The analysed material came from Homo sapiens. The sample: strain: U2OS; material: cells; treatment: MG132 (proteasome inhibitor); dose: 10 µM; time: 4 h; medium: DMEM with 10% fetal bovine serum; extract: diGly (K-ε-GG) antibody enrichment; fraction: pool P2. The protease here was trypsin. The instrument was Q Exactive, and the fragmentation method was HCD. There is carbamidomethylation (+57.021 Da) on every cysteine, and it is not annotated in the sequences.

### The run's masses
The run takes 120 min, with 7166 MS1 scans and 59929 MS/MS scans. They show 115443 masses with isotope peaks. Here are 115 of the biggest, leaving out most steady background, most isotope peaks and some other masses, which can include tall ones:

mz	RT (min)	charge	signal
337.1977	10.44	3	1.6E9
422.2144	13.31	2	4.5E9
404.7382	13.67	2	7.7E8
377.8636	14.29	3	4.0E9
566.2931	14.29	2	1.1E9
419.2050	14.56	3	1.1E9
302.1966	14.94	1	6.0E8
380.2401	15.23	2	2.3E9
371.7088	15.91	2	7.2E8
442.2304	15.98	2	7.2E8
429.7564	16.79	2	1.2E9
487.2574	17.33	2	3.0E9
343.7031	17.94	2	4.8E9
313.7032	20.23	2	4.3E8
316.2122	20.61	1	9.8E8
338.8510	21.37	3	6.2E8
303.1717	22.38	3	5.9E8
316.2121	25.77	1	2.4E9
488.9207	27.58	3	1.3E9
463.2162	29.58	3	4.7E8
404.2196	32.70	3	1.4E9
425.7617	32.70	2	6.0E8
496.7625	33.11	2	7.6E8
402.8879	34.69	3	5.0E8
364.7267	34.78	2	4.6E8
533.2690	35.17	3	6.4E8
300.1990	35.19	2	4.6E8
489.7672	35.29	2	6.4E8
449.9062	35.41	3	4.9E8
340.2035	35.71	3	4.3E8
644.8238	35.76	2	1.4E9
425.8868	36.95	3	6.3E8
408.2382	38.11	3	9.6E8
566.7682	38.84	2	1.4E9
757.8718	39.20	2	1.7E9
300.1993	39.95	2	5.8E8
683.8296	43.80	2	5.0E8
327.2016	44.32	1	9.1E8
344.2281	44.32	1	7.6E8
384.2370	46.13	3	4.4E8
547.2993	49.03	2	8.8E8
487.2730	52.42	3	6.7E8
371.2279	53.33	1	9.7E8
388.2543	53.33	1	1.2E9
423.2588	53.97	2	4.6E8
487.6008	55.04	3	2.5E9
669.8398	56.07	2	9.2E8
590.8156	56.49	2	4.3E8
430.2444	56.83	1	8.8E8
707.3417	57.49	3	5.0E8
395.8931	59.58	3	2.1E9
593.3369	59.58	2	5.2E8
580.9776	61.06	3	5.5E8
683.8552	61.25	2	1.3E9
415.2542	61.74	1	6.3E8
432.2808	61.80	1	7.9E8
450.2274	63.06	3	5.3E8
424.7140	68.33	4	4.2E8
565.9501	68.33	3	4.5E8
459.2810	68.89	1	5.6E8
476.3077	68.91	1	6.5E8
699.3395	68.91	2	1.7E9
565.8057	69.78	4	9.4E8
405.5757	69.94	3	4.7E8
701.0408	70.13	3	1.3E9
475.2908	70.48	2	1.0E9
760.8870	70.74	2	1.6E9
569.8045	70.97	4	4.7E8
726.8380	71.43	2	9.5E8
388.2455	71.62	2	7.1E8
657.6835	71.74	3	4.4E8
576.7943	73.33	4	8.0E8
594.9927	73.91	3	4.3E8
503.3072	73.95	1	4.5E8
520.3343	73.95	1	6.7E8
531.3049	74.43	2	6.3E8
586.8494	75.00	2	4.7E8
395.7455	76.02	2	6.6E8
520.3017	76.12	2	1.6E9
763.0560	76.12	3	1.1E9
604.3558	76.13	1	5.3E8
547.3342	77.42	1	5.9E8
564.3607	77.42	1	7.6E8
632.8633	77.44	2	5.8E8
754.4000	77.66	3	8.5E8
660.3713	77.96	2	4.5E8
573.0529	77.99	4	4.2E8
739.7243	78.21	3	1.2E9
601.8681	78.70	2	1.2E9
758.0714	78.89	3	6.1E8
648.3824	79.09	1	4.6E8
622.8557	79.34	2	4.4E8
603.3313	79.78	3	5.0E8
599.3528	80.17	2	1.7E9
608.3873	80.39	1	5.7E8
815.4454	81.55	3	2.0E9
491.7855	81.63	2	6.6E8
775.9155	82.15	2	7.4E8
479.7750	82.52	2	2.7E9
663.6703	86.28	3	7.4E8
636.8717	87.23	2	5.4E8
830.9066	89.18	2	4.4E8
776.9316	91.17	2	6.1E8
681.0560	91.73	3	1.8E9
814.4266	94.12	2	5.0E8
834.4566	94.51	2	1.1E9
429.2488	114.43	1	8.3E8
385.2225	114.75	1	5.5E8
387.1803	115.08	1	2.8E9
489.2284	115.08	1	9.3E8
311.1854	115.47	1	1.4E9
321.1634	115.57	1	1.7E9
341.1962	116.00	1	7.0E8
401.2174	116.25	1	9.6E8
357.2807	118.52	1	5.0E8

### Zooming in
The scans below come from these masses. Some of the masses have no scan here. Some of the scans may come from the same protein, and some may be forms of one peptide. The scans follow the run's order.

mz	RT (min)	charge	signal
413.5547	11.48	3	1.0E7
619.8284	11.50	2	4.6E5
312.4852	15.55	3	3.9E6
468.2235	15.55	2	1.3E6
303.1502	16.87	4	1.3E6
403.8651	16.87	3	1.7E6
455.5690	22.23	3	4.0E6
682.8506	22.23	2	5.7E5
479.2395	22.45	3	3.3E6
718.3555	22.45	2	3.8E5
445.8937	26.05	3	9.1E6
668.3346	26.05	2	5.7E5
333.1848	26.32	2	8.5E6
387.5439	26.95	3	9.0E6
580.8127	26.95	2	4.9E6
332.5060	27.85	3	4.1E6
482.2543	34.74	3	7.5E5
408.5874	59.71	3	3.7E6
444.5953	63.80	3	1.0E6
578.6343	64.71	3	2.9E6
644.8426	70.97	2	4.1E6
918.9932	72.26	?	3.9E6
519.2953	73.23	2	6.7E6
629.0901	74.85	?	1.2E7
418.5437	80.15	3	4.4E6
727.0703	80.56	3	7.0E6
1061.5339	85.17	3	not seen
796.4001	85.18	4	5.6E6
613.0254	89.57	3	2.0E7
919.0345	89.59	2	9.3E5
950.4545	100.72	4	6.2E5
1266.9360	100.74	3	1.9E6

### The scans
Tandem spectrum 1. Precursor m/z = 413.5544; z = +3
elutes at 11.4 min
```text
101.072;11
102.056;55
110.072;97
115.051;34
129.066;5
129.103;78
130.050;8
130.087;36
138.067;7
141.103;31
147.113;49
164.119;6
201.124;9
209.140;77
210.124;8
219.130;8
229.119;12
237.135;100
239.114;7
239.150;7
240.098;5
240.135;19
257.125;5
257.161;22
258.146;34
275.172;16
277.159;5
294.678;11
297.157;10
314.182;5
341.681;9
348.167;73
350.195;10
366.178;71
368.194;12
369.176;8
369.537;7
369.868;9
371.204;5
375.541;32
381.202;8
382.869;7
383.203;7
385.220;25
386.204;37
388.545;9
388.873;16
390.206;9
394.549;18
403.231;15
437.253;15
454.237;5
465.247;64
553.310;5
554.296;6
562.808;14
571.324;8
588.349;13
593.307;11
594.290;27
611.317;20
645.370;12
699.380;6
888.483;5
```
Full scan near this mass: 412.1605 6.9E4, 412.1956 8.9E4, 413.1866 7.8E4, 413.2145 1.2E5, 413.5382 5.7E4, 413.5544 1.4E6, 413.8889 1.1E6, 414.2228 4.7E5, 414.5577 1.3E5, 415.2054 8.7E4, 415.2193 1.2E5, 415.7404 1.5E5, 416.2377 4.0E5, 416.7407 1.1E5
Rank 1: HVEVEK[GG]QQK - confident, 99%
Source protein: E3 SUMO-protein ligase ZNF451 (ZNF451, Q9Y4E5)
Peak identities: b2 237.14, H immonium 110.07, y1-H2O 129.10, a2 209.14, b3-H2O 348.17, b3 366.18, b4 465.25, E immonium 102.06, y1 147.11, y3-NH3 386.20, y1-NH3 130.09, y2-NH3 258.15, b5 594.29, y3-H2O 385.22, y2-H2O 257.16, y2 275.17, y3 403.23, a4 437.25, int(VE) 229.12, y4 645.37, Q immonium 101.07, int(VE-CO) 201.12, int(QQ) 257.13, int(K[GG]Q) 371.20

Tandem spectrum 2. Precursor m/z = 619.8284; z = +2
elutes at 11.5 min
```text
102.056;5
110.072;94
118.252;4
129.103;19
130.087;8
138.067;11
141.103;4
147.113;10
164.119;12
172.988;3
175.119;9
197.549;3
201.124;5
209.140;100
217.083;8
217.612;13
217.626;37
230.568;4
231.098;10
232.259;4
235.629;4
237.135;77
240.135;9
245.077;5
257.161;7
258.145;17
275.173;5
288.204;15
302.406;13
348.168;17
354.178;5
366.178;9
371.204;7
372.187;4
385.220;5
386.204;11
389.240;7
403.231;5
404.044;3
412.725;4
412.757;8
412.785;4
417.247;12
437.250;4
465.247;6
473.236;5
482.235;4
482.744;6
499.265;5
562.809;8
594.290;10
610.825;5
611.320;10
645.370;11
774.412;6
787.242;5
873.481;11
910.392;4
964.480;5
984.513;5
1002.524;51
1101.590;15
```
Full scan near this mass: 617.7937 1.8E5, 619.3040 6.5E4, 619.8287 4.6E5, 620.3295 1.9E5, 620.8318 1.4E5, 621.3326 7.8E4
Same neutral mass as scan 1, at another charge and at about the same time. The peaks in common include that scan's b2, b3, b4, b5, y1, y2, y3 and y4.
Rank 1: HVEVEK[GG]QQK - confident, 99%
Source protein: E3 SUMO-protein ligase ZNF451 (ZNF451, Q9Y4E5)
Peak identities: a2 209.14, H immonium 110.07, b2 237.14, y7 1002.52, y1-H2O 129.10, b3-H2O 348.17, y2-NH3 258.15, y8 1101.59, y4 645.37, y3-NH3 386.20, y6 873.48, b5 594.29, parent-NH3^2 611.32, y1 147.11, b3 366.18, y1-NH3 130.09, y2-H2O 257.16, int(K[GG]Q) 371.20, y5 774.41, b4 465.25, b7^2 482.74, y7-H2O 984.51, y3 403.23, parent-H2O^2 610.83, E immonium 102.06, int(EK[GG]-H2O) 354.18, y2 275.17, b7 964.48, y3-H2O 385.22, int(K[GG]QQ) 499.27, a4 437.25, int(EK[GG]) 372.19

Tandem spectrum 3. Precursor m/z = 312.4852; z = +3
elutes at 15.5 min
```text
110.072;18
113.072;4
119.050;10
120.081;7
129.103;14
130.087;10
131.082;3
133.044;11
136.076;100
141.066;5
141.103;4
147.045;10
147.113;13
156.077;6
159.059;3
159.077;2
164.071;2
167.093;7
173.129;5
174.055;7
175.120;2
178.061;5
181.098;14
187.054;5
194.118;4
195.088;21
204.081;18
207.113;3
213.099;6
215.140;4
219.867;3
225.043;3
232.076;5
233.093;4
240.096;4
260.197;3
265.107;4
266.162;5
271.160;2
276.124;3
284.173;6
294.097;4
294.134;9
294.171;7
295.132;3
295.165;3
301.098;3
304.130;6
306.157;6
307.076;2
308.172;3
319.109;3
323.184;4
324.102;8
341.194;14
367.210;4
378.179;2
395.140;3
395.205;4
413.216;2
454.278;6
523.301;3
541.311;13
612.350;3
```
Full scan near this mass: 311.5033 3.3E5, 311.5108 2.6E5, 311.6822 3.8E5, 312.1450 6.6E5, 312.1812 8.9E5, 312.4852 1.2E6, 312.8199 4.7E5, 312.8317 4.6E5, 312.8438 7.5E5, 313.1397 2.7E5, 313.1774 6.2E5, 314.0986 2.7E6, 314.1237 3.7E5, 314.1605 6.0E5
Rank 1: YCASLGHK - confident, 99%
Source protein: Histone-lysine N-methyltransferase SETD7 (SETD7, Q8WTS6)
Peak identities: Y immonium 136.08, int(GH) 195.09, int(CA-CO) 204.08, H immonium 110.07, y3 341.19, y1-H2O 129.10, y1 147.11, y5 541.31, C(cam) immonium 133.04, y1-NH3 130.09, b2 324.10, int(GH-CO) 167.09, y2 284.17, y4 454.28, int(CA) 232.08, int(AS-H2O) 141.07, y2-H2O 266.16, y3-H2O 323.18, int(SLGH) 395.21, int(CAS-H2O) 301.10, y6 612.35, b3 395.14, int(CAS) 319.11, int(LGH) 308.17, y5-H2O 523.30, int(AS-CO) 131.08, int(AS) 159.08, y5^2 271.16, y7-NH3^2 378.18

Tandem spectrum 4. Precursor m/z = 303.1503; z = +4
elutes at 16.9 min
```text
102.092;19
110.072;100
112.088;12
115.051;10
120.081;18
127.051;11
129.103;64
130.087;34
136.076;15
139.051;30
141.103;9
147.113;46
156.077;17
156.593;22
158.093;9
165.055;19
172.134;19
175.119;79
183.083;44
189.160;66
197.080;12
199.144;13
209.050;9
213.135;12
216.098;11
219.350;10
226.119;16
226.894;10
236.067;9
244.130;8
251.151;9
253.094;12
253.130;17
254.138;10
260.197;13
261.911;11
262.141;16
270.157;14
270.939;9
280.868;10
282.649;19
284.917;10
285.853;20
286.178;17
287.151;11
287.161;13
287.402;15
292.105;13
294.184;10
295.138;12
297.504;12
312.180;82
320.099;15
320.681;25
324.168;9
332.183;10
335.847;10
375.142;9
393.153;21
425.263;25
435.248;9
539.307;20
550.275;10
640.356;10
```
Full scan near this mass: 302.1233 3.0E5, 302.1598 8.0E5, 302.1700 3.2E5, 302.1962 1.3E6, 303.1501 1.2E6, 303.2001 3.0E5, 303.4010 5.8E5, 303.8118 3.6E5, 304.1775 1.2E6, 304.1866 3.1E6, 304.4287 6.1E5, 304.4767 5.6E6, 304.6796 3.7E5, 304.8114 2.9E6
Rank 1: M[Oxidation]GDHLTNLHR - confident, 99%
Source protein: Ferritin light chain (FTL, P02792)
Peak identities: H immonium 110.07, y2 312.18, y1 175.12, y3 425.26, y5^2 320.68, y2^2 156.59, b4-CH4SO 393.15, y4 539.31, parent-CH4SO^4+i 287.40, y4^2 270.16, y7^3 297.50, R-NH3 immonium 112.09, y3^2 213.14, parent-CH4SO^4 287.15, y8^3 335.85, y5 640.36, y1-NH3 158.09

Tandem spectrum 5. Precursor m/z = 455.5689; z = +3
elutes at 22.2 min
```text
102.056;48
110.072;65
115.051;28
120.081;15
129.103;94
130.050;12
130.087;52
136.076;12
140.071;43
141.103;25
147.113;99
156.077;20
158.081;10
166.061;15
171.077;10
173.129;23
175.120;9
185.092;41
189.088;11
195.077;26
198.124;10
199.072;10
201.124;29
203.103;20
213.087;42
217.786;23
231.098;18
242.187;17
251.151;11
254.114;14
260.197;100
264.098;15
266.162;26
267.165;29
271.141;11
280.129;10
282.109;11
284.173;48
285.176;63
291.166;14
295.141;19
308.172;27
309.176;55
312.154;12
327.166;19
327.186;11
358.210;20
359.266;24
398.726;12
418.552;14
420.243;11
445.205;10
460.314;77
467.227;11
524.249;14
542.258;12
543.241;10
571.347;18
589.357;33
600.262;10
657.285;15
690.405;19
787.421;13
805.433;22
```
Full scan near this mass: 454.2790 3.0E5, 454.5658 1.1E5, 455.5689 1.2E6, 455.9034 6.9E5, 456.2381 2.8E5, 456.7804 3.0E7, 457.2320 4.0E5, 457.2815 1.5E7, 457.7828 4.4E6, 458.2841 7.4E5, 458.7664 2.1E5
Rank 1: ETSK[GG]DTETVLK - confident, 99%
Source protein: ADP-ribosylation factor GTPase-activating protein 3 (ARFGAP3, Q9NP61)
Peak identities: y2 260.20, y1 147.11, y1-H2O 129.10, y4 460.31, y1-NH3 130.09, a1 102.06, b2-H2O 213.09, y5 589.36, y3 359.27, y7 805.43, a2 203.10, y6 690.41, y5-H2O 571.35, b2 231.10, y2-H2O 242.19, b5-H2O 657.29, y7-H2O 787.42, b4-H2O 542.26, b4-NH3 543.24, int(SK[GG]D) 445.21

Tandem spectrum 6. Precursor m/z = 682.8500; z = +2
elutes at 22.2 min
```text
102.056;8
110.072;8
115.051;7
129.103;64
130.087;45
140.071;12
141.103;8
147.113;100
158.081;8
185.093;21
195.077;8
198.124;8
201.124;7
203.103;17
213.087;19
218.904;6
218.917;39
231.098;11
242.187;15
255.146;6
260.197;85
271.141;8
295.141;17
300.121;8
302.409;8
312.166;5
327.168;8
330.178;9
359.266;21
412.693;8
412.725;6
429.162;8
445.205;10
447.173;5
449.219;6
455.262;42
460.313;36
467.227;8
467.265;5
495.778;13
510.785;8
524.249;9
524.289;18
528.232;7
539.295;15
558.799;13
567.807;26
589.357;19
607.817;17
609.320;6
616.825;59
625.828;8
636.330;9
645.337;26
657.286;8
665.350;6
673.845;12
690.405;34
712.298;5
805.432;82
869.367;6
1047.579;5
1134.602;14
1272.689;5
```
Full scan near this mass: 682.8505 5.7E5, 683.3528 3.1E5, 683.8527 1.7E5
Same neutral mass as scan 5, at another charge and at about the same time. The peaks in common include scan 5's b2, y1, y2, y3, y4, y5, y6 and y7.
Rank 1: ETSK[GG]DTETVLK - confident, 99%
Source protein: ADP-ribosylation factor GTPase-activating protein 3 (ARFGAP3, Q9NP61)
Peak identities: y1 147.11, y2 260.20, y7 805.43, y1-H2O 129.10, y1-NH3 130.09, y4 460.31, y6 690.41, y9^2 567.81, y3 359.27, b2-H2O 213.09, y5 589.36, y8^2 524.29, a2 203.10, y2-H2O 242.19, y9 1134.60, y9-H2O^2 558.80, parent-H2O^2 673.85, b2 231.10, int(SK[GG]D) 445.21, int(SK[GG]) 330.18, b3-H2O 300.12, a1 102.06, b5-H2O 657.29, int(TV) 201.12, y10-H2O^2 609.32, int(DTET) 447.17, y8 1047.58, int(SK[GG]-H2O) 312.17

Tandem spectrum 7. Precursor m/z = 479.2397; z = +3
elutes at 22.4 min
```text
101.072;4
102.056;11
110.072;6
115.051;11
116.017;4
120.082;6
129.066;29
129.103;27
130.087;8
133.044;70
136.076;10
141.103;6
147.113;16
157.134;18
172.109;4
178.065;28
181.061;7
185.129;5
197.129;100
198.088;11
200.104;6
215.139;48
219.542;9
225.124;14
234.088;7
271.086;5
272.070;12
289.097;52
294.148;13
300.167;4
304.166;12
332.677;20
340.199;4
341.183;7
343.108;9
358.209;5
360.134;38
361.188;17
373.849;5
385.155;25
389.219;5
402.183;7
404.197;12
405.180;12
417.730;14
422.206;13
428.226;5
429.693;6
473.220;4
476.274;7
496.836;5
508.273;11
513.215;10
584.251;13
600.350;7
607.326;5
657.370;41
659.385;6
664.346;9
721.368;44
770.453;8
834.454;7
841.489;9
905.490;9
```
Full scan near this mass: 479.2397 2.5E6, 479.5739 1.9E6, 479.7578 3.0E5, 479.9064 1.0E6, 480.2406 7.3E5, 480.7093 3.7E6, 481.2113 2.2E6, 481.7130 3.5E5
Rank 1: EICQAIGK[GG]QM[Oxidation]K - confident, 99%
Source protein: HEAT repeat-containing protein 5B (HEATR5B, Q9P2D3)
Peak identities: C(cam) immonium 133.04, a2 215.14, y5 721.37, y5-CH4SO 657.37, int(CQA) 360.13, y1-H2O 129.10, b3-H2O 385.16, y4^2 332.68, y5^2 361.19, y1 147.11, b2-H2O 225.12, y6^2 417.73, y2 294.15, b5-H2O 584.25, y3 422.21, y3-NH3 405.18, y3-H2O 404.20, a1 102.06, b4-H2O 513.22, y7 905.49, y7-CH4SO 841.49, y4 664.35, y6-CH4SO 770.45, y1-NH3 130.09, y4-CH4SO 600.35, int(ICQ) 402.18, y6 834.45, int(GK[GG]Q) 428.23, y3-CH4SO 358.21, Q immonium 101.07, int(ICQA) 473.22

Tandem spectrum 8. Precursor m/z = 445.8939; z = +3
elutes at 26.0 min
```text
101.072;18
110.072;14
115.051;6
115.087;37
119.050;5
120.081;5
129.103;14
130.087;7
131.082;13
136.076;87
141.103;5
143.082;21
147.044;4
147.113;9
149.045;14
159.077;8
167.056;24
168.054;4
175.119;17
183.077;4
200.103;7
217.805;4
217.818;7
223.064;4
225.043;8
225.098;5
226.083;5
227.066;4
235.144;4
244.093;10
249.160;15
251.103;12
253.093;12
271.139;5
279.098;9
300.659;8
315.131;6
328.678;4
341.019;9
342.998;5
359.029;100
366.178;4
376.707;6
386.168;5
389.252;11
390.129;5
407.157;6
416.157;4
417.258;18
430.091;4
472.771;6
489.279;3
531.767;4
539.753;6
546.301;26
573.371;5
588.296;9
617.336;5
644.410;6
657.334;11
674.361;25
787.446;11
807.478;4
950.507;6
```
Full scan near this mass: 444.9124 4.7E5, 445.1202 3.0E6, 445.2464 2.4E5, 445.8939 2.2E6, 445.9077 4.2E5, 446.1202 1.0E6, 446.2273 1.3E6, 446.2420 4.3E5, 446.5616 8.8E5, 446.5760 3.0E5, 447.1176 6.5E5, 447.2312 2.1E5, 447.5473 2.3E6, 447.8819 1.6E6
Rank 1: AAQDYLQEK[GG]R - confident, 99%
Source protein: HEAT repeat-containing protein 5B (HEATR5B, Q9P2D3)
Peak identities: Y immonium 136.08, a2 115.09, y3 546.30, y4 674.36, b2 143.08, y2 417.26, Q immonium 101.07, y1 175.12, y4-NH3 657.33, y5 787.45, y8-H2O^2 588.30, int(QDY) 407.16, int(AQD) 315.13, y6 950.51, b3 271.14, b4 386.17, y4-H2O^2 328.68

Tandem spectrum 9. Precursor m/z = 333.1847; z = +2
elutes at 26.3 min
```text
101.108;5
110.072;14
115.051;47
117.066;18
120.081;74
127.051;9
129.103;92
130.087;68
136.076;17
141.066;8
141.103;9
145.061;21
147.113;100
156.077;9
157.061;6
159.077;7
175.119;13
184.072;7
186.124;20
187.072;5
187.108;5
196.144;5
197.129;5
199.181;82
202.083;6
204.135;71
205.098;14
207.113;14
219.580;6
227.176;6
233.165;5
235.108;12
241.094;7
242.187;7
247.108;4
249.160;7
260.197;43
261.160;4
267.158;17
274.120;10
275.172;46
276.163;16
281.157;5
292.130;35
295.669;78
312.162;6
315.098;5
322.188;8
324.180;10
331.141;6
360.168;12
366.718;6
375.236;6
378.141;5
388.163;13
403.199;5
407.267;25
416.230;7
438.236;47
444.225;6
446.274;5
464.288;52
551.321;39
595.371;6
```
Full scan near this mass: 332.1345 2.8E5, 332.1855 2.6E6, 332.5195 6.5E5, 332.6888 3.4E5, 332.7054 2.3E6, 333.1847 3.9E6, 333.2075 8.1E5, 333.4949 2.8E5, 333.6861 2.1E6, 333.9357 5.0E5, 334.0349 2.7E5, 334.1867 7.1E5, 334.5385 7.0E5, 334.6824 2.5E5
Rank 1: GGSGFLK - leaning, 80%
Source protein: HEAT repeat-containing protein 5B (HEATR5B, Q9P2D3), if the peptide is right
Peak identities: y1 147.11, y1-H2O 129.10, y6-H2O^2 295.67, F immonium 120.08, y1-NH3 130.09, y4 464.29, b2 115.05, y2 260.20, y5 551.32, int(SGF) 292.13, y3 407.27, int(GS) 145.06, int(GS-CO) 117.07, y5-H2O^2 267.16, y5^2 276.16, int(GF) 205.10, b5-H2O 388.16, int(SGF-H2O) 274.12, parent-H2O^2 324.18, int(GS-H2O) 127.05, b4-H2O 241.09, b3-H2O 184.07, y2-H2O 242.19, b3 202.08, int(FL-CO) 233.17, K immonium 101.11, y4-H2O 446.27, int(FL) 261.16

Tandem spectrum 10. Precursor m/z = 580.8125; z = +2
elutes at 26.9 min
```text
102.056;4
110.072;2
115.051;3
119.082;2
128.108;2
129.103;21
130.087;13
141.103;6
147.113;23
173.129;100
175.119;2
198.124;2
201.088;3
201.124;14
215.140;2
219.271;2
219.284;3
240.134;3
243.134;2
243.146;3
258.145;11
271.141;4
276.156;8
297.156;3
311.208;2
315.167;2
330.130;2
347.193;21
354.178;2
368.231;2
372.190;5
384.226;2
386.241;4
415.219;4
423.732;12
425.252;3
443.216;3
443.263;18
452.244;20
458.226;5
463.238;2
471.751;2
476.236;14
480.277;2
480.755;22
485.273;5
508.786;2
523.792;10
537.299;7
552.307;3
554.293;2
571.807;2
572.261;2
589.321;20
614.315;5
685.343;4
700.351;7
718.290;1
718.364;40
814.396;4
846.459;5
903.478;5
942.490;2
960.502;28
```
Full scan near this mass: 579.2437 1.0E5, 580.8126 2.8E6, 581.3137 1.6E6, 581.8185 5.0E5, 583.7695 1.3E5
Rank 1: SLK[GG]ELEAEK - confident, 99%
Source protein: HEAT repeat-containing protein 5B (HEATR5B, Q9P2D3)
Peak identities: a2 173.13, y6 718.36, y7 960.50, y1 147.11, y7^2 480.76, y3 347.19, y1-H2O 129.10, y5 589.32, b3 443.26, y4 476.24, b2 201.12, y1-NH3 130.09, y2-H2O 258.15, y2 276.16, y6-H2O 700.35, y8^2 537.30, int(K[GG]E) 372.19, int(K[GG]ELE) 614.32, int(LK[GG]E) 485.27, y4-H2O 458.23, E immonium 102.06, int(EA) 201.09, b3-H2O 425.25, int(ELEA) 443.22, int(EL) 243.13, y7-H2O 942.49, int(K[GG]E-H2O) 354.18, b4-H2O 554.29, y7-H2O^2 471.75, parent-H2O^2 571.81, int(EL-CO) 215.14, int(EAE) 330.13

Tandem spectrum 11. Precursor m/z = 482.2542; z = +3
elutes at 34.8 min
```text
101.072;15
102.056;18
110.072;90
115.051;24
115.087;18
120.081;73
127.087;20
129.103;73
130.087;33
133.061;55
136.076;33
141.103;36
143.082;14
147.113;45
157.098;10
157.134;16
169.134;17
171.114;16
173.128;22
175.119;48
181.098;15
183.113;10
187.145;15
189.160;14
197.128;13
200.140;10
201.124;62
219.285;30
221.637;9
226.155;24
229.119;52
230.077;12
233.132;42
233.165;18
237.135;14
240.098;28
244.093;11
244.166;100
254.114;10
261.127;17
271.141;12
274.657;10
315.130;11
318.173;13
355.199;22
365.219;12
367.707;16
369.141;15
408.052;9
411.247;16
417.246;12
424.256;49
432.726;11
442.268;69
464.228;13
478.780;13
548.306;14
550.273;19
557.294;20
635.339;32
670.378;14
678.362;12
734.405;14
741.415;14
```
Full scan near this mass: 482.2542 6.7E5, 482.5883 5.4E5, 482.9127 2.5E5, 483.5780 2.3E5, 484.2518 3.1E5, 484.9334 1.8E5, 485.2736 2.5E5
Rank 1: M[Oxidation]LNK[GG]SALDPTPK - confident, 99%
Source protein: Protein TASOR (TASOR, Q9UK61)
Peak identities: y2 244.17, y1-H2O 129.10, y4 442.27, y4-H2O 424.26, y1 147.11, a2 233.13, y1-NH3 130.09, y2-H2O 226.16, y5 557.29, b2 261.13, y6 670.38, y7 741.42, b2-CH4SO 197.13, y4^2 221.64

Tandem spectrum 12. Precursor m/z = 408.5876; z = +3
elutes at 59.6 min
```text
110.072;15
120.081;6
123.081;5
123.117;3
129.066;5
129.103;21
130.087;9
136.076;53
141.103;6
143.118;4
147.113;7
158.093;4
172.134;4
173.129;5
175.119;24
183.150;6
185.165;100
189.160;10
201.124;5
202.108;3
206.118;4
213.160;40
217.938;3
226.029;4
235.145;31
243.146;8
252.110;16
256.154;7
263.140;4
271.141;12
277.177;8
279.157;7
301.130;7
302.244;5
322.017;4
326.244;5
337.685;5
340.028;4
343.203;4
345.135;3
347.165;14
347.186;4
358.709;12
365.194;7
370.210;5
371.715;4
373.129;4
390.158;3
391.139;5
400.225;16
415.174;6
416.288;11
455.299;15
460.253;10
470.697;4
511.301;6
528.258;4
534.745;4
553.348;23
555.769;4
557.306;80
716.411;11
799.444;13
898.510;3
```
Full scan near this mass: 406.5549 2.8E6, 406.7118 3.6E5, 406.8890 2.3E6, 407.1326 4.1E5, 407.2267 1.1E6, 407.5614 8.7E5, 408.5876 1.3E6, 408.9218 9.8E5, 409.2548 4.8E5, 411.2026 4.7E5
Rank 1: LVLVK[GG]PLGDR - confident, 99%
Source protein: Protein TASOR (TASOR, Q9UK61)
Peak identities: a2 185.17, y5 557.31, b2 213.16, y1 175.12, y6^2 400.23, int(LVK[GG]) 455.30, y3 347.17, y6 799.44, y4 460.25, y5^2 279.16, b3 326.24, y1-NH3 158.09, y7 898.51

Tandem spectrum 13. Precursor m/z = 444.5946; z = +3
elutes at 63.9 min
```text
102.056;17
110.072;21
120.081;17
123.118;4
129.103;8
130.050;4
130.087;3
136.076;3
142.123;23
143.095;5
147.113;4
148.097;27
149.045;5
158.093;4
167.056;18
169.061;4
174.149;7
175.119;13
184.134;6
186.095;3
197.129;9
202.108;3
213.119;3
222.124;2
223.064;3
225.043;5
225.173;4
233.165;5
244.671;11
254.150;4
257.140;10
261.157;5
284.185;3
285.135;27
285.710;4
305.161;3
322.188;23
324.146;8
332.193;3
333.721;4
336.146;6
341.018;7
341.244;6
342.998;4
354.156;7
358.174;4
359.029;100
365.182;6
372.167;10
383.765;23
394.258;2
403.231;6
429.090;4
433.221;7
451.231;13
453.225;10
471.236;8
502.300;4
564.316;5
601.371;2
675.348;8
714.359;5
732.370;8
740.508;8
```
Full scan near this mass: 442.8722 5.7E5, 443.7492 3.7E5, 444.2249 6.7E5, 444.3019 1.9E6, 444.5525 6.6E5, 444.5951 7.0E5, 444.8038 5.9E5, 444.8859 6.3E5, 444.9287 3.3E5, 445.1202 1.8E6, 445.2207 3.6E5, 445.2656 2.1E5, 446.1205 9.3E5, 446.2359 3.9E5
Rank 1: FLDK[GG]VLVAANK - leaning, 70%
Source protein: HEAT repeat-containing protein 5B (HEATR5B, Q9P2D3), if the peptide is right
Peak identities: F immonium 120.08, y1-H2O 129.10, y4 403.23, b2 261.16, a2 233.17, y5 502.30, y1 147.11, b3-H2O 358.17, y1-NH3 130.09, y3 332.19

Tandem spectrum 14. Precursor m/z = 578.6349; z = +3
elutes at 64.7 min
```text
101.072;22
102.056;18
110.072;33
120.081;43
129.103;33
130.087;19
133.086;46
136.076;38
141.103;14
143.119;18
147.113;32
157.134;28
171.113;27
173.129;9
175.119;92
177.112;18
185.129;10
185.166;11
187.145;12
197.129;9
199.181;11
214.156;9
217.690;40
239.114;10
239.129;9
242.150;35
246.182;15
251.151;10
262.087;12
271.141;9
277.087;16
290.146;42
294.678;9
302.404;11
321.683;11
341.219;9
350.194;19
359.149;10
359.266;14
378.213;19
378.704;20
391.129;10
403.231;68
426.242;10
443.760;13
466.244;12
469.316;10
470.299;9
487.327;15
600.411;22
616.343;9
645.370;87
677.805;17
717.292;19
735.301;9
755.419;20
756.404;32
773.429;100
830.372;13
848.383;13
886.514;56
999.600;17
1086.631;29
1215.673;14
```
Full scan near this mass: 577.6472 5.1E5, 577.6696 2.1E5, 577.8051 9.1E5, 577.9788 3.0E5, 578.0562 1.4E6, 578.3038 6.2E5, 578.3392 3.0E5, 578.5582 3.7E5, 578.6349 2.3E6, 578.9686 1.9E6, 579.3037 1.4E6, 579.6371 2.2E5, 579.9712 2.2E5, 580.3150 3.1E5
Rank 1: IGSNM[Oxidation]ESLLQK[GG]LDR - confident, 99%
Source protein: Protein TASOR (TASOR, Q9UK61)
Peak identities: y5 773.43, y1 175.12, y4 645.37, y3 403.23, y6 886.51, y2 290.15, int(LQ) 242.15, y5-NH3 756.40, y8 1086.63, b2 171.11, Q immonium 101.07, y5-NH3^2 378.70, y5-H2O 755.42, y5-H2O^2 378.21, b7-H2O 717.29, E immonium 102.06, a2 143.12, y7 999.60, int(M[Oxidation]E) 277.09, y9 1215.67, b8 848.38, y6^2 443.76, b8-H2O 830.37, int(NM[Oxidation]) 262.09, int(NM[Oxidation]E) 391.13, b7 735.30, int(LQ-CO) 214.16

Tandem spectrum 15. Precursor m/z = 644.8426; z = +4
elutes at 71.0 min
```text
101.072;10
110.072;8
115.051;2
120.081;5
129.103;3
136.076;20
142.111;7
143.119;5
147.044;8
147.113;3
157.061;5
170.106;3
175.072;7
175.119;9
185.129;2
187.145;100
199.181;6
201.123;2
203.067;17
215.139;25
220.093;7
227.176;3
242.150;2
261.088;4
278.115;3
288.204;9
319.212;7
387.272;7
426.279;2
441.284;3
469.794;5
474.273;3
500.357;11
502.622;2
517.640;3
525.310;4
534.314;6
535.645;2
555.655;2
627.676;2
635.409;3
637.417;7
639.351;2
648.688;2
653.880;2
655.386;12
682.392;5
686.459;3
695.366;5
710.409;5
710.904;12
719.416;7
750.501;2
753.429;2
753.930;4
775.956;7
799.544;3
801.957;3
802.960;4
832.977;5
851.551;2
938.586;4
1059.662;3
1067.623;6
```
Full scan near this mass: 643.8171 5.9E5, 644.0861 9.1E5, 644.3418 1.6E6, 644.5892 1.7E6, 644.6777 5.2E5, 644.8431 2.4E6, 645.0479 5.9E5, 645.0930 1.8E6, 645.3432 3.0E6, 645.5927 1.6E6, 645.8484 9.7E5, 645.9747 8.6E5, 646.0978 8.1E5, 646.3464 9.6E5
Rank 1: no peptide assigned

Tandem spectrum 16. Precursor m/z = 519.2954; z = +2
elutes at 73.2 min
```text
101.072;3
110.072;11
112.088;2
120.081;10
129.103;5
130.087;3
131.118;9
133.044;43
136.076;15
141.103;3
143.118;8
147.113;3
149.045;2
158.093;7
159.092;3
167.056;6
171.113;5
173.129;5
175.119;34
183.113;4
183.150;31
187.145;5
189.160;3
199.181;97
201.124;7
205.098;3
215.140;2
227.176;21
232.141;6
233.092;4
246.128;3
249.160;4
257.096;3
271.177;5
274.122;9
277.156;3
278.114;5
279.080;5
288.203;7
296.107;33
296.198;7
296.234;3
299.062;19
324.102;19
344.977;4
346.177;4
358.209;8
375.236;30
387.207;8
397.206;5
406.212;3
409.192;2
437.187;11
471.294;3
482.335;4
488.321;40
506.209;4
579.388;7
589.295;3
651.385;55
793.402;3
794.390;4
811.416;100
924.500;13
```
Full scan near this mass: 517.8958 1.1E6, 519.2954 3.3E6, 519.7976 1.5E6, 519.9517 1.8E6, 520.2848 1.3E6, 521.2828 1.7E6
Rank 1: LLCYISLR - confident, 99%
Source protein: Protein TASOR (TASOR, Q9UK61)
Peak identities: y6 811.42, a2 199.18, y5 651.39, C(cam) immonium 133.04, y4 488.32, y1 175.12, int(CY-CO) 296.11, y3 375.24, b2 227.18, int(CY) 324.10, Y immonium 136.08, y7 924.50, int(LCY) 437.19, int(LC) 274.12, y3-NH3 358.21, b3 387.21, y1-NH3 158.09, y2 288.20, int(IS) 201.12, y2-NH3 271.18, y6-H2O^2 397.21, int(IS-CO) 173.13, y6-NH3 794.39, int(IS-H2O) 183.11, int(YI-CO) 249.16, int(YI) 277.16, y4-NH3 471.29, y6^2 406.21, int(LC-CO) 246.13, y6-H2O 793.40, R-NH3 immonium 112.09

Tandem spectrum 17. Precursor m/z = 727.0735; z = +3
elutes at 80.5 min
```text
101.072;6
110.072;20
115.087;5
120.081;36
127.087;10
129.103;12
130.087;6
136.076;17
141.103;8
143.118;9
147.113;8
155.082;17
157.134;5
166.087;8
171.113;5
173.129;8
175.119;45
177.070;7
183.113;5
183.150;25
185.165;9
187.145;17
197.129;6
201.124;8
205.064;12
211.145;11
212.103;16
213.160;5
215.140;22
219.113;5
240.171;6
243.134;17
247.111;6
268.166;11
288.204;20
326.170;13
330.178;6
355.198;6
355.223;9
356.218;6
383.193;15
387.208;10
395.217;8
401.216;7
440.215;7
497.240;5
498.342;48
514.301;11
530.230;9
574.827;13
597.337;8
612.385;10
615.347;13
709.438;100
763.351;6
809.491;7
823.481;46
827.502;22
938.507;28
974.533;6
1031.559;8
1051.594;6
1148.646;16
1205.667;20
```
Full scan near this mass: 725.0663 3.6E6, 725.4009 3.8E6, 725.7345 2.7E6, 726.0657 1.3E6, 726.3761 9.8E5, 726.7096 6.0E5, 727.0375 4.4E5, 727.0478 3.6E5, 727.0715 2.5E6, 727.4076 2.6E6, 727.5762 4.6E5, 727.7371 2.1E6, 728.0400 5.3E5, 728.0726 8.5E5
Rank 1: K[GG]SALTLVM[Oxidation]GPLDNPNPILR - fairly confident, 90%
Source protein: HEAT repeat-containing protein 5B (HEATR5B, Q9P2D3)
Peak identities: y6 709.44, y4 498.34, y7 823.48, y1 175.12, y8 938.51, int(PL-CO) 183.15, b7 827.50, int(LT) 215.14, y11 1205.67, y2 288.20, int(LT-CO) 187.15, int(GP) 155.08, int(NP) 212.10, y10 1148.65, int(GPLD) 383.19, int(PLD) 326.17, y10^2 574.83, b5 615.35, int(M[Oxidation]G) 205.06, b4 514.30, int(PL) 211.15, int(GPL) 268.17, int(GP-CO) 127.09, y5 612.39, int(LV-CO) 185.17, y6^2 355.22, b5-H2O 597.34, b9 1031.56, int(PLDN) 440.22, int(M[Oxidation]G-CO) 177.07, b7-H2O 809.49, b3 401.22, int(LT-H2O) 197.13, y9 1051.59, int(VM[Oxidation]) 247.11, b8 974.53, b2 330.18, int(LV) 213.16

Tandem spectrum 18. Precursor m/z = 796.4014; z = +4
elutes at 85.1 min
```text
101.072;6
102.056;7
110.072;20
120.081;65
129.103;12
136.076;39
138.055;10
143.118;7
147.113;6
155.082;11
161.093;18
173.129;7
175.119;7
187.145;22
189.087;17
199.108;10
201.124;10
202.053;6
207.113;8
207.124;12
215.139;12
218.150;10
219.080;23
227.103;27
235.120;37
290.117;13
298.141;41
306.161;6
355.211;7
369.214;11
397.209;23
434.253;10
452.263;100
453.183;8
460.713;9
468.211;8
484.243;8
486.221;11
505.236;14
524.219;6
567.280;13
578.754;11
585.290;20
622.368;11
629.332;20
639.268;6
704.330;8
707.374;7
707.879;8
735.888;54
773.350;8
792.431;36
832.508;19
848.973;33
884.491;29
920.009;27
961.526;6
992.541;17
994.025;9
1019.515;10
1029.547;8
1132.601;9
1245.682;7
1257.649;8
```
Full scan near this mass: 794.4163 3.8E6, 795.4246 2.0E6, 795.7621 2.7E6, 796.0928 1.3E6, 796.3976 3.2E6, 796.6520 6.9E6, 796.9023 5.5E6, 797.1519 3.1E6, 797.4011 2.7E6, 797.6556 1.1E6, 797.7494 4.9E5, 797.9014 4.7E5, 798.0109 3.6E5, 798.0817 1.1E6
Rank 1: TSPEAVSGYSFAM[Oxidation]AALLGGVHQCPLGIPHAK - confident, 99%
Source protein: HEAT repeat-containing protein 5B (HEATR5B, Q9P2D3)
Peak identities: y4 452.26, F immonium 120.08, y14^2 735.89, int(PEA) 298.14, Y immonium 136.08, int(PH) 235.12, y15^2 792.43, y16^2 848.97, y17^2 884.49, int(PE) 227.10, y18^2 920.01, int(AM[Oxidation]) 219.08, int(PEAV) 397.21, H immonium 110.07, y11^2 629.33, b6 585.29, y8 832.51, a2 161.09, y9 992.54, b2 189.09, int(AM[Oxidation]A) 290.12, b6-H2O 567.28, y1-H2O 129.10, int(PH-CO) 207.12, b5 486.22, y6 622.37, y4-H2O 434.25, int(PE-CO) 199.11, y2-NH3 201.12, y2 218.15, b5-H2O 468.21, y13^2+i 707.88, int(PEAVS) 484.24, int(SFAM[Oxidation]) 453.18, y11 1257.65, E immonium 102.06, y3 355.21, y13^2 707.37, y1 147.11, Q immonium 101.07

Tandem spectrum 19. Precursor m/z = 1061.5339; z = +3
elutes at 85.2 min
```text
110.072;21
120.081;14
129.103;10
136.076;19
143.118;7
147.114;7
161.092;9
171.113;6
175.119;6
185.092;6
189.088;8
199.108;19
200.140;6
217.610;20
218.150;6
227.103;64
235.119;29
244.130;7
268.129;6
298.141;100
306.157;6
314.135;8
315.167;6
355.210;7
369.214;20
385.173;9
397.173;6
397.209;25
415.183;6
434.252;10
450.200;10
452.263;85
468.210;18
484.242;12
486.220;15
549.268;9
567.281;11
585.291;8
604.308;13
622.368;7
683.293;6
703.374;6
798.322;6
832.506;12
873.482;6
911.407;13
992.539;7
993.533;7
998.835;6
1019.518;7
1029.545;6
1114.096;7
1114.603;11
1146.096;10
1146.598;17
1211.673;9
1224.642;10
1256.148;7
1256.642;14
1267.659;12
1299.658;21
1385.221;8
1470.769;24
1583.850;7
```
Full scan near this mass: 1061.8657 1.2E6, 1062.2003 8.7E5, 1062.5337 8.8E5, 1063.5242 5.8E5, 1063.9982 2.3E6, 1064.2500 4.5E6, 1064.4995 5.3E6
Same neutral mass as scan 18, at another charge and at about the same time. Shared peaks include scan 18's b6, y1, y2, y3, y4, y6, y8 and y9.
Rank 1: TSPEAVSGYSFAM[Oxidation]AALLGGVHQCPLGIPHAK - confident, 99%
Source protein: HEAT repeat-containing protein 5B (HEATR5B, Q9P2D3)
Peak identities: int(PEA) 298.14, y4 452.26, int(PEAV) 397.21, y14 1470.77, y25^2 1299.66, H immonium 110.07, Y immonium 136.08, b5-H2O 468.21, y22^2+i 1146.60, b5 486.22, F immonium 120.08, y24^2+i 1256.64, y25-CH4SO^2 1267.66, y8 832.51, int(PEAVS) 484.24, b6-H2O 567.28, y22-CH4SO^2+i 1114.60, y22^2 1146.10, y1-H2O 129.10, y4-H2O 434.25, int(SPEA) 385.17, a2 161.09, b6 585.29, b2 189.09, int(SPE) 314.14, int(VSG) 244.13, y24^2 1256.15, y19^2 993.53, y3 355.21, y6 622.37, y9 992.54, y1 147.11, y15 1583.85, y22-CH4SO^2 1114.10, int(PHA) 306.16, b3-H2O 268.13, b4 415.18, int(AVSG) 315.17, y29^3 998.84, y2 218.15, b4-H2O 397.17, y2-H2O 200.14

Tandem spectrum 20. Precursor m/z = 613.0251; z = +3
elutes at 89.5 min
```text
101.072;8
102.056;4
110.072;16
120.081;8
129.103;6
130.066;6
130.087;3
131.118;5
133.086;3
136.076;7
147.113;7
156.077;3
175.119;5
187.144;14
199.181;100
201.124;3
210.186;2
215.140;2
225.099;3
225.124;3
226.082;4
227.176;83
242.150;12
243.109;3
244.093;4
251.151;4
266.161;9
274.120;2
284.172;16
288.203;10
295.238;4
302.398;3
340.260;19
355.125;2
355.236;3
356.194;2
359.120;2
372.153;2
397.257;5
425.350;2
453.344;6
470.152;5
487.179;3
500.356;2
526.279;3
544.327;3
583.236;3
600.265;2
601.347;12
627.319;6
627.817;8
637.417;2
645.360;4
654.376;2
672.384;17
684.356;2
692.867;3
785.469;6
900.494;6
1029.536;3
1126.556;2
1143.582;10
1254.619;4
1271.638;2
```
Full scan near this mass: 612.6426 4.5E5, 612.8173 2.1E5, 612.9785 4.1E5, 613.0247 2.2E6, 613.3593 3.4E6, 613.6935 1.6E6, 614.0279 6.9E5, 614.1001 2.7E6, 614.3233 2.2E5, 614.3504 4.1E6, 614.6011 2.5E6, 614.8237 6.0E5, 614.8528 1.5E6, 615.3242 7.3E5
Rank 1: LLIIIQNEDIAGFIHK - confident, 99%
Source protein: Protein TASOR (TASOR, Q9UK61)
Peak identities: a2 199.18, b2 227.18, b3 340.26, y6 672.38, H immonium 110.07, y2 284.17, int(IQ) 242.15, y5 601.35, y10 1143.58, y2-H2O 266.16, y11-NH3^2 627.82, F immonium 120.08, Q immonium 101.07, y1 147.11, y11-H2O^2 627.32, y1-H2O 129.10, y7 785.47, b4 453.34, y8 900.49, y3 397.26, int(IH) 251.15, int(NE) 244.09, int(NE-H2O) 226.08, y11-NH3 1254.62, E immonium 102.06, y1-NH3 130.09, y9 1029.54, y4 544.33, y12^2 692.87, int(IIQ) 355.24, int(QNED) 487.18, int(QN) 243.11, int(NED) 359.12, a4 425.35, y11 1271.64, y10-NH3 1126.56, y12-NH3^2 684.36, int(IQN) 356.19, int(QNE) 372.15

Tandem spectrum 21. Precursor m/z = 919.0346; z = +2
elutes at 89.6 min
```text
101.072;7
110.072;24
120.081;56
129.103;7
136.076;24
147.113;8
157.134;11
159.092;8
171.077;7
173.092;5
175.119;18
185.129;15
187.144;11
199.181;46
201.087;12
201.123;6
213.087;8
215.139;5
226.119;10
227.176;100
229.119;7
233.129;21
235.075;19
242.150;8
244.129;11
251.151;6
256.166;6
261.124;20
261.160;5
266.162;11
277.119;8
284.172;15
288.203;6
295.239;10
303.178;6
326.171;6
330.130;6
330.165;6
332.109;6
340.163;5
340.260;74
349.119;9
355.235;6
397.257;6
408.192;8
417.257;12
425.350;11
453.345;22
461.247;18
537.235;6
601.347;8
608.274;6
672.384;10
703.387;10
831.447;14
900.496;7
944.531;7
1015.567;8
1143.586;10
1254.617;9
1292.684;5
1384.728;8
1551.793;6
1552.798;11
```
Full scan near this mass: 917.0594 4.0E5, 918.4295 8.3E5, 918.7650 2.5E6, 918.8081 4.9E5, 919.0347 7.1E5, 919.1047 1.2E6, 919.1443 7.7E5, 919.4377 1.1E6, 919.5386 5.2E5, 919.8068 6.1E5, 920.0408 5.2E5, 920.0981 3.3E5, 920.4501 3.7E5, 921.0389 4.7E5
The same neutral mass as scan 20, in a different charge state and at about the same time. Shared peaks include scan 20's b4, y1, y2, y3, y5, y6, y8 and y10.
Rank 1: LLIIIQNEDIAGFIHK - confident, 99%
Source protein: Protein TASOR (TASOR, Q9UK61)
Peak identities: b2 227.18, b3 340.26, F immonium 120.08, a2 199.18, H immonium 110.07, b4 453.35, y2 284.17, int(IA) 185.13, y2-H2O 266.16, a4 425.35, int(IA-CO) 157.13, y6 672.38, y10 1143.59, y11-NH3 1254.62, y12 1384.73, y1 147.11, int(IQ) 242.15, y5 601.35, y8 900.50, Q immonium 101.07, y1-H2O 129.10, int(DI) 229.12, y3 397.26, int(IH) 251.15, int(DI-CO) 201.12, int(IIQ) 355.24, int(FI) 261.16

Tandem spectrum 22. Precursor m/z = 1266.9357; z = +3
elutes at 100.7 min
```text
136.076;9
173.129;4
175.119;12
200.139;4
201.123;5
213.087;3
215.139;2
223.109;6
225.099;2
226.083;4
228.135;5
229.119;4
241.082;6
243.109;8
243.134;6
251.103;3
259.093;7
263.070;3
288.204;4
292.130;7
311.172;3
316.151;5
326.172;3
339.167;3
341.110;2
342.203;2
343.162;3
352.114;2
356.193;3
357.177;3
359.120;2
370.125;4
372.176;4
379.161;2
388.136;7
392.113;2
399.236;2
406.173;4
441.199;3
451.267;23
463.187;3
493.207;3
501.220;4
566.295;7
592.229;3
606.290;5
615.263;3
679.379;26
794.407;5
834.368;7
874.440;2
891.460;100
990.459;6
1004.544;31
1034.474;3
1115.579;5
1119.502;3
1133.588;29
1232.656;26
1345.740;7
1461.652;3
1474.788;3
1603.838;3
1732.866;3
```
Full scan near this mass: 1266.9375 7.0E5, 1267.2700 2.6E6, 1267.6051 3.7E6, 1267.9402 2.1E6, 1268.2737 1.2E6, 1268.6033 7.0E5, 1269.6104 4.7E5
Rank 1: SLDM[Oxidation]EK[GG]GVENDLSYQNIEEEIVELPDLDYLR - confident, 99%
Source protein: E3 SUMO-protein ligase ZNF451 (ZNF451, Q9Y4E5)
Peak identities: y7 891.46, y8 1004.54, y9 1133.59, y10 1232.66, y5 679.38, y3 451.27, y1 175.12, Y immonium 136.08, int(QN) 243.11, y4 566.30, int(EE) 259.09, int(EEE) 388.14, y11 1345.74, b6 834.37, int(YQ) 292.13, int(IE) 243.13, b8 990.46, int(EE-H2O) 241.08, int(SY-CO) 223.11, b2 201.12, b3 316.15, int(NI) 228.14, y9-H2O 1115.58, y6 794.41, y2 288.20, a2 173.13, int(NI-CO) 200.14, int(YQN) 406.17, int(LD) 229.12, int(IEE) 372.18, int(EEE-H2O) 370.13, int(IEEE) 501.22, int(PDLD) 441.20, int(NIE) 357.18, int(DM[Oxidation]) 263.07, y12 1474.79, b5 592.23, int(LPD) 326.17, int(QNI) 356.19, int(SYQN) 493.21, int(VEN) 343.16, b4 463.19, int(SY) 251.10, b9 1119.50, y13 1603.84, int(NIE-H2O) 339.17, b12 1461.65, y14 1732.87, int(PD) 213.09, int(END-H2O) 341.11, int(SYQ) 379.16, int(K[GG]GV) 399.24, int(END) 359.12, int(DM[Oxidation]E) 392.11, int(EIV) 342.20, y7-NH3 874.44, int(IE-CO) 215.14

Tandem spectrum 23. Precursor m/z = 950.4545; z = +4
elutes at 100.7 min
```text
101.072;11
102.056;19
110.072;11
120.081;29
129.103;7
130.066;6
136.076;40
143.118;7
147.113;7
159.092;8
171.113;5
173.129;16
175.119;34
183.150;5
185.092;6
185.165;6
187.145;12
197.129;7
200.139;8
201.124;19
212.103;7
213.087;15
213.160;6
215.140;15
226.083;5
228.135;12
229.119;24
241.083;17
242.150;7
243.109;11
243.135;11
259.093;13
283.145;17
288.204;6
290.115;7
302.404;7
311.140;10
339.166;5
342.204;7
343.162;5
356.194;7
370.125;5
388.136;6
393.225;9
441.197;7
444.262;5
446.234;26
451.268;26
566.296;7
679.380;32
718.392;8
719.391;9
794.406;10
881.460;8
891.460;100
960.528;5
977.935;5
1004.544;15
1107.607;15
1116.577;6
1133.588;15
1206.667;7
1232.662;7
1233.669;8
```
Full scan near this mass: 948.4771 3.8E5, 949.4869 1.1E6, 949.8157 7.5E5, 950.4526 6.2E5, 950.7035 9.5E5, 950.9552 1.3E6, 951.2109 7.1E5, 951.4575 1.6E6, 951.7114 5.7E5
The same neutral mass as scan 22, at another charge and at about the same time. The peaks in common include that scan's y3, y4, y5, y6, y7, y8, y9 and y10.
Rank 1: SLDM[Oxidation]EK[GG]GVENDLSYQNIEEEIVELPDLDYLR - fairly confident, 90%
Source protein: E3 SUMO-protein ligase ZNF451 (ZNF451, Q9Y4E5)
Peak identities: y7 891.46, Y immonium 136.08, y1 175.12, y5 679.38, y3 451.27, y7^2 446.23, int(LD) 229.12, E immonium 102.06, b2 201.12, int(EE-H2O) 241.08, a2 173.13, int(IE-CO) 215.14, y8 1004.54, int(PD) 213.09, y9 1133.59, int(EE) 259.09, int(NI) 228.14, int(IE) 243.14, Q immonium 101.07, int(QN) 243.11, y6 794.41, int(NI-CO) 200.14, y10+i 1233.67, y10 1232.66, int(PDLD) 441.20, int(EIV) 342.20, y4 566.30, int(QNI) 356.19, y2 288.20, int(IV-CO) 185.17, int(PD-CO) 185.09, int(EEE) 388.14, int(IV) 213.16, int(EEE-H2O) 370.13, int(VEN) 343.16

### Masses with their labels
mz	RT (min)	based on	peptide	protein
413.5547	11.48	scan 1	HVEVEK[GG]QQK	ZNF451
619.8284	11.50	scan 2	HVEVEK[GG]QQK	ZNF451
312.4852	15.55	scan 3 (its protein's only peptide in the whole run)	YCASLGHK	SETD7 (rests on one peptide)
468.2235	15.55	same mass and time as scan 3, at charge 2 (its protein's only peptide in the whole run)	YCASLGHK	SETD7 (rests on one peptide)
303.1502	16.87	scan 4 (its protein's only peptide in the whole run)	M[Oxidation]GDHLTNLHR	FTL (rests on one peptide)
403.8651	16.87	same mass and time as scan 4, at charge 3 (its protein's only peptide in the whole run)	M[Oxidation]GDHLTNLHR	FTL (rests on one peptide)
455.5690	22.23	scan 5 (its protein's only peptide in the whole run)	ETSK[GG]DTETVLK	ARFGAP3 (rests on one peptide)
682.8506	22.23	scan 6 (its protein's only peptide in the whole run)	ETSK[GG]DTETVLK	ARFGAP3 (rests on one peptide)
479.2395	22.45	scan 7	EICQAIGK[GG]QM[Oxidation]K	HEATR5B
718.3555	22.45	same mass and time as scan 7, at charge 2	EICQAIGK[GG]QM[Oxidation]K	HEATR5B
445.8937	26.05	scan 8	AAQDYLQEK[GG]R	HEATR5B
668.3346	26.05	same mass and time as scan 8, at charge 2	AAQDYLQEK[GG]R	HEATR5B
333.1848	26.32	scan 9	GGSGFLK (uncertain)	HEATR5B, if the peptide is right
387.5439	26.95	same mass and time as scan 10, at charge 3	SLK[GG]ELEAEK	HEATR5B
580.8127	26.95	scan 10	SLK[GG]ELEAEK	HEATR5B
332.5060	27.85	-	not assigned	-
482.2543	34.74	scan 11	M[Oxidation]LNK[GG]SALDPTPK	TASOR
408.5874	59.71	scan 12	LVLVK[GG]PLGDR	TASOR
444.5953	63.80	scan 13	FLDK[GG]VLVAANK (uncertain)	HEATR5B, if the peptide is right
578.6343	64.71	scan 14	IGSNM[Oxidation]ESLLQK[GG]LDR	TASOR
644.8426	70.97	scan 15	not assigned	-
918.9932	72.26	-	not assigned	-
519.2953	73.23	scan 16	LLCYISLR	TASOR
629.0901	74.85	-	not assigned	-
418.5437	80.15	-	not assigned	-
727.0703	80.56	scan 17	K[GG]SALTLVM[Oxidation]GPLDNPNPILR	HEATR5B
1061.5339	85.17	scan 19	TSPEAVSGYSFAM[Oxidation]AALLGGVHQCPLGIPHAK	HEATR5B
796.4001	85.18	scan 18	TSPEAVSGYSFAM[Oxidation]AALLGGVHQCPLGIPHAK	HEATR5B
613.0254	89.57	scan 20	LLIIIQNEDIAGFIHK	TASOR
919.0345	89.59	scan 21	LLIIIQNEDIAGFIHK	TASOR
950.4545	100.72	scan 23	SLDM[Oxidation]EK[GG]GVENDLSYQNIEEEIVELPDLDYLR	ZNF451
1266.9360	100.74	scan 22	SLDM[Oxidation]EK[GG]GVENDLSYQNIEEEIVELPDLDYLR	ZNF451

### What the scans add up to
- Scans 1, 2, 22 and 23: 2 peptides of E3 SUMO-protein ligase ZNF451 (ZNF451, Q9Y4E5). These scans cover residues 88-96 and 853-883 of its 1061 residues.
- Scans 7, 8, 10, 17, 18 and 19: 5 peptides of HEAT repeat-containing protein 5B (HEATR5B, Q9P2D3). These scans cover residues 380-390, 496-526, 588-596, 851-869 and 1671-1680 of its 2071 residues. Scans 9 and 13 may belong here too.
- Scans 11, 12, 14, 16, 20 and 21: 5 peptides of Protein TASOR (TASOR, Q9UK61). These scans cover residues 263-274, 369-376, 440-453, 456-465 and 1275-1290 of its 1670 residues.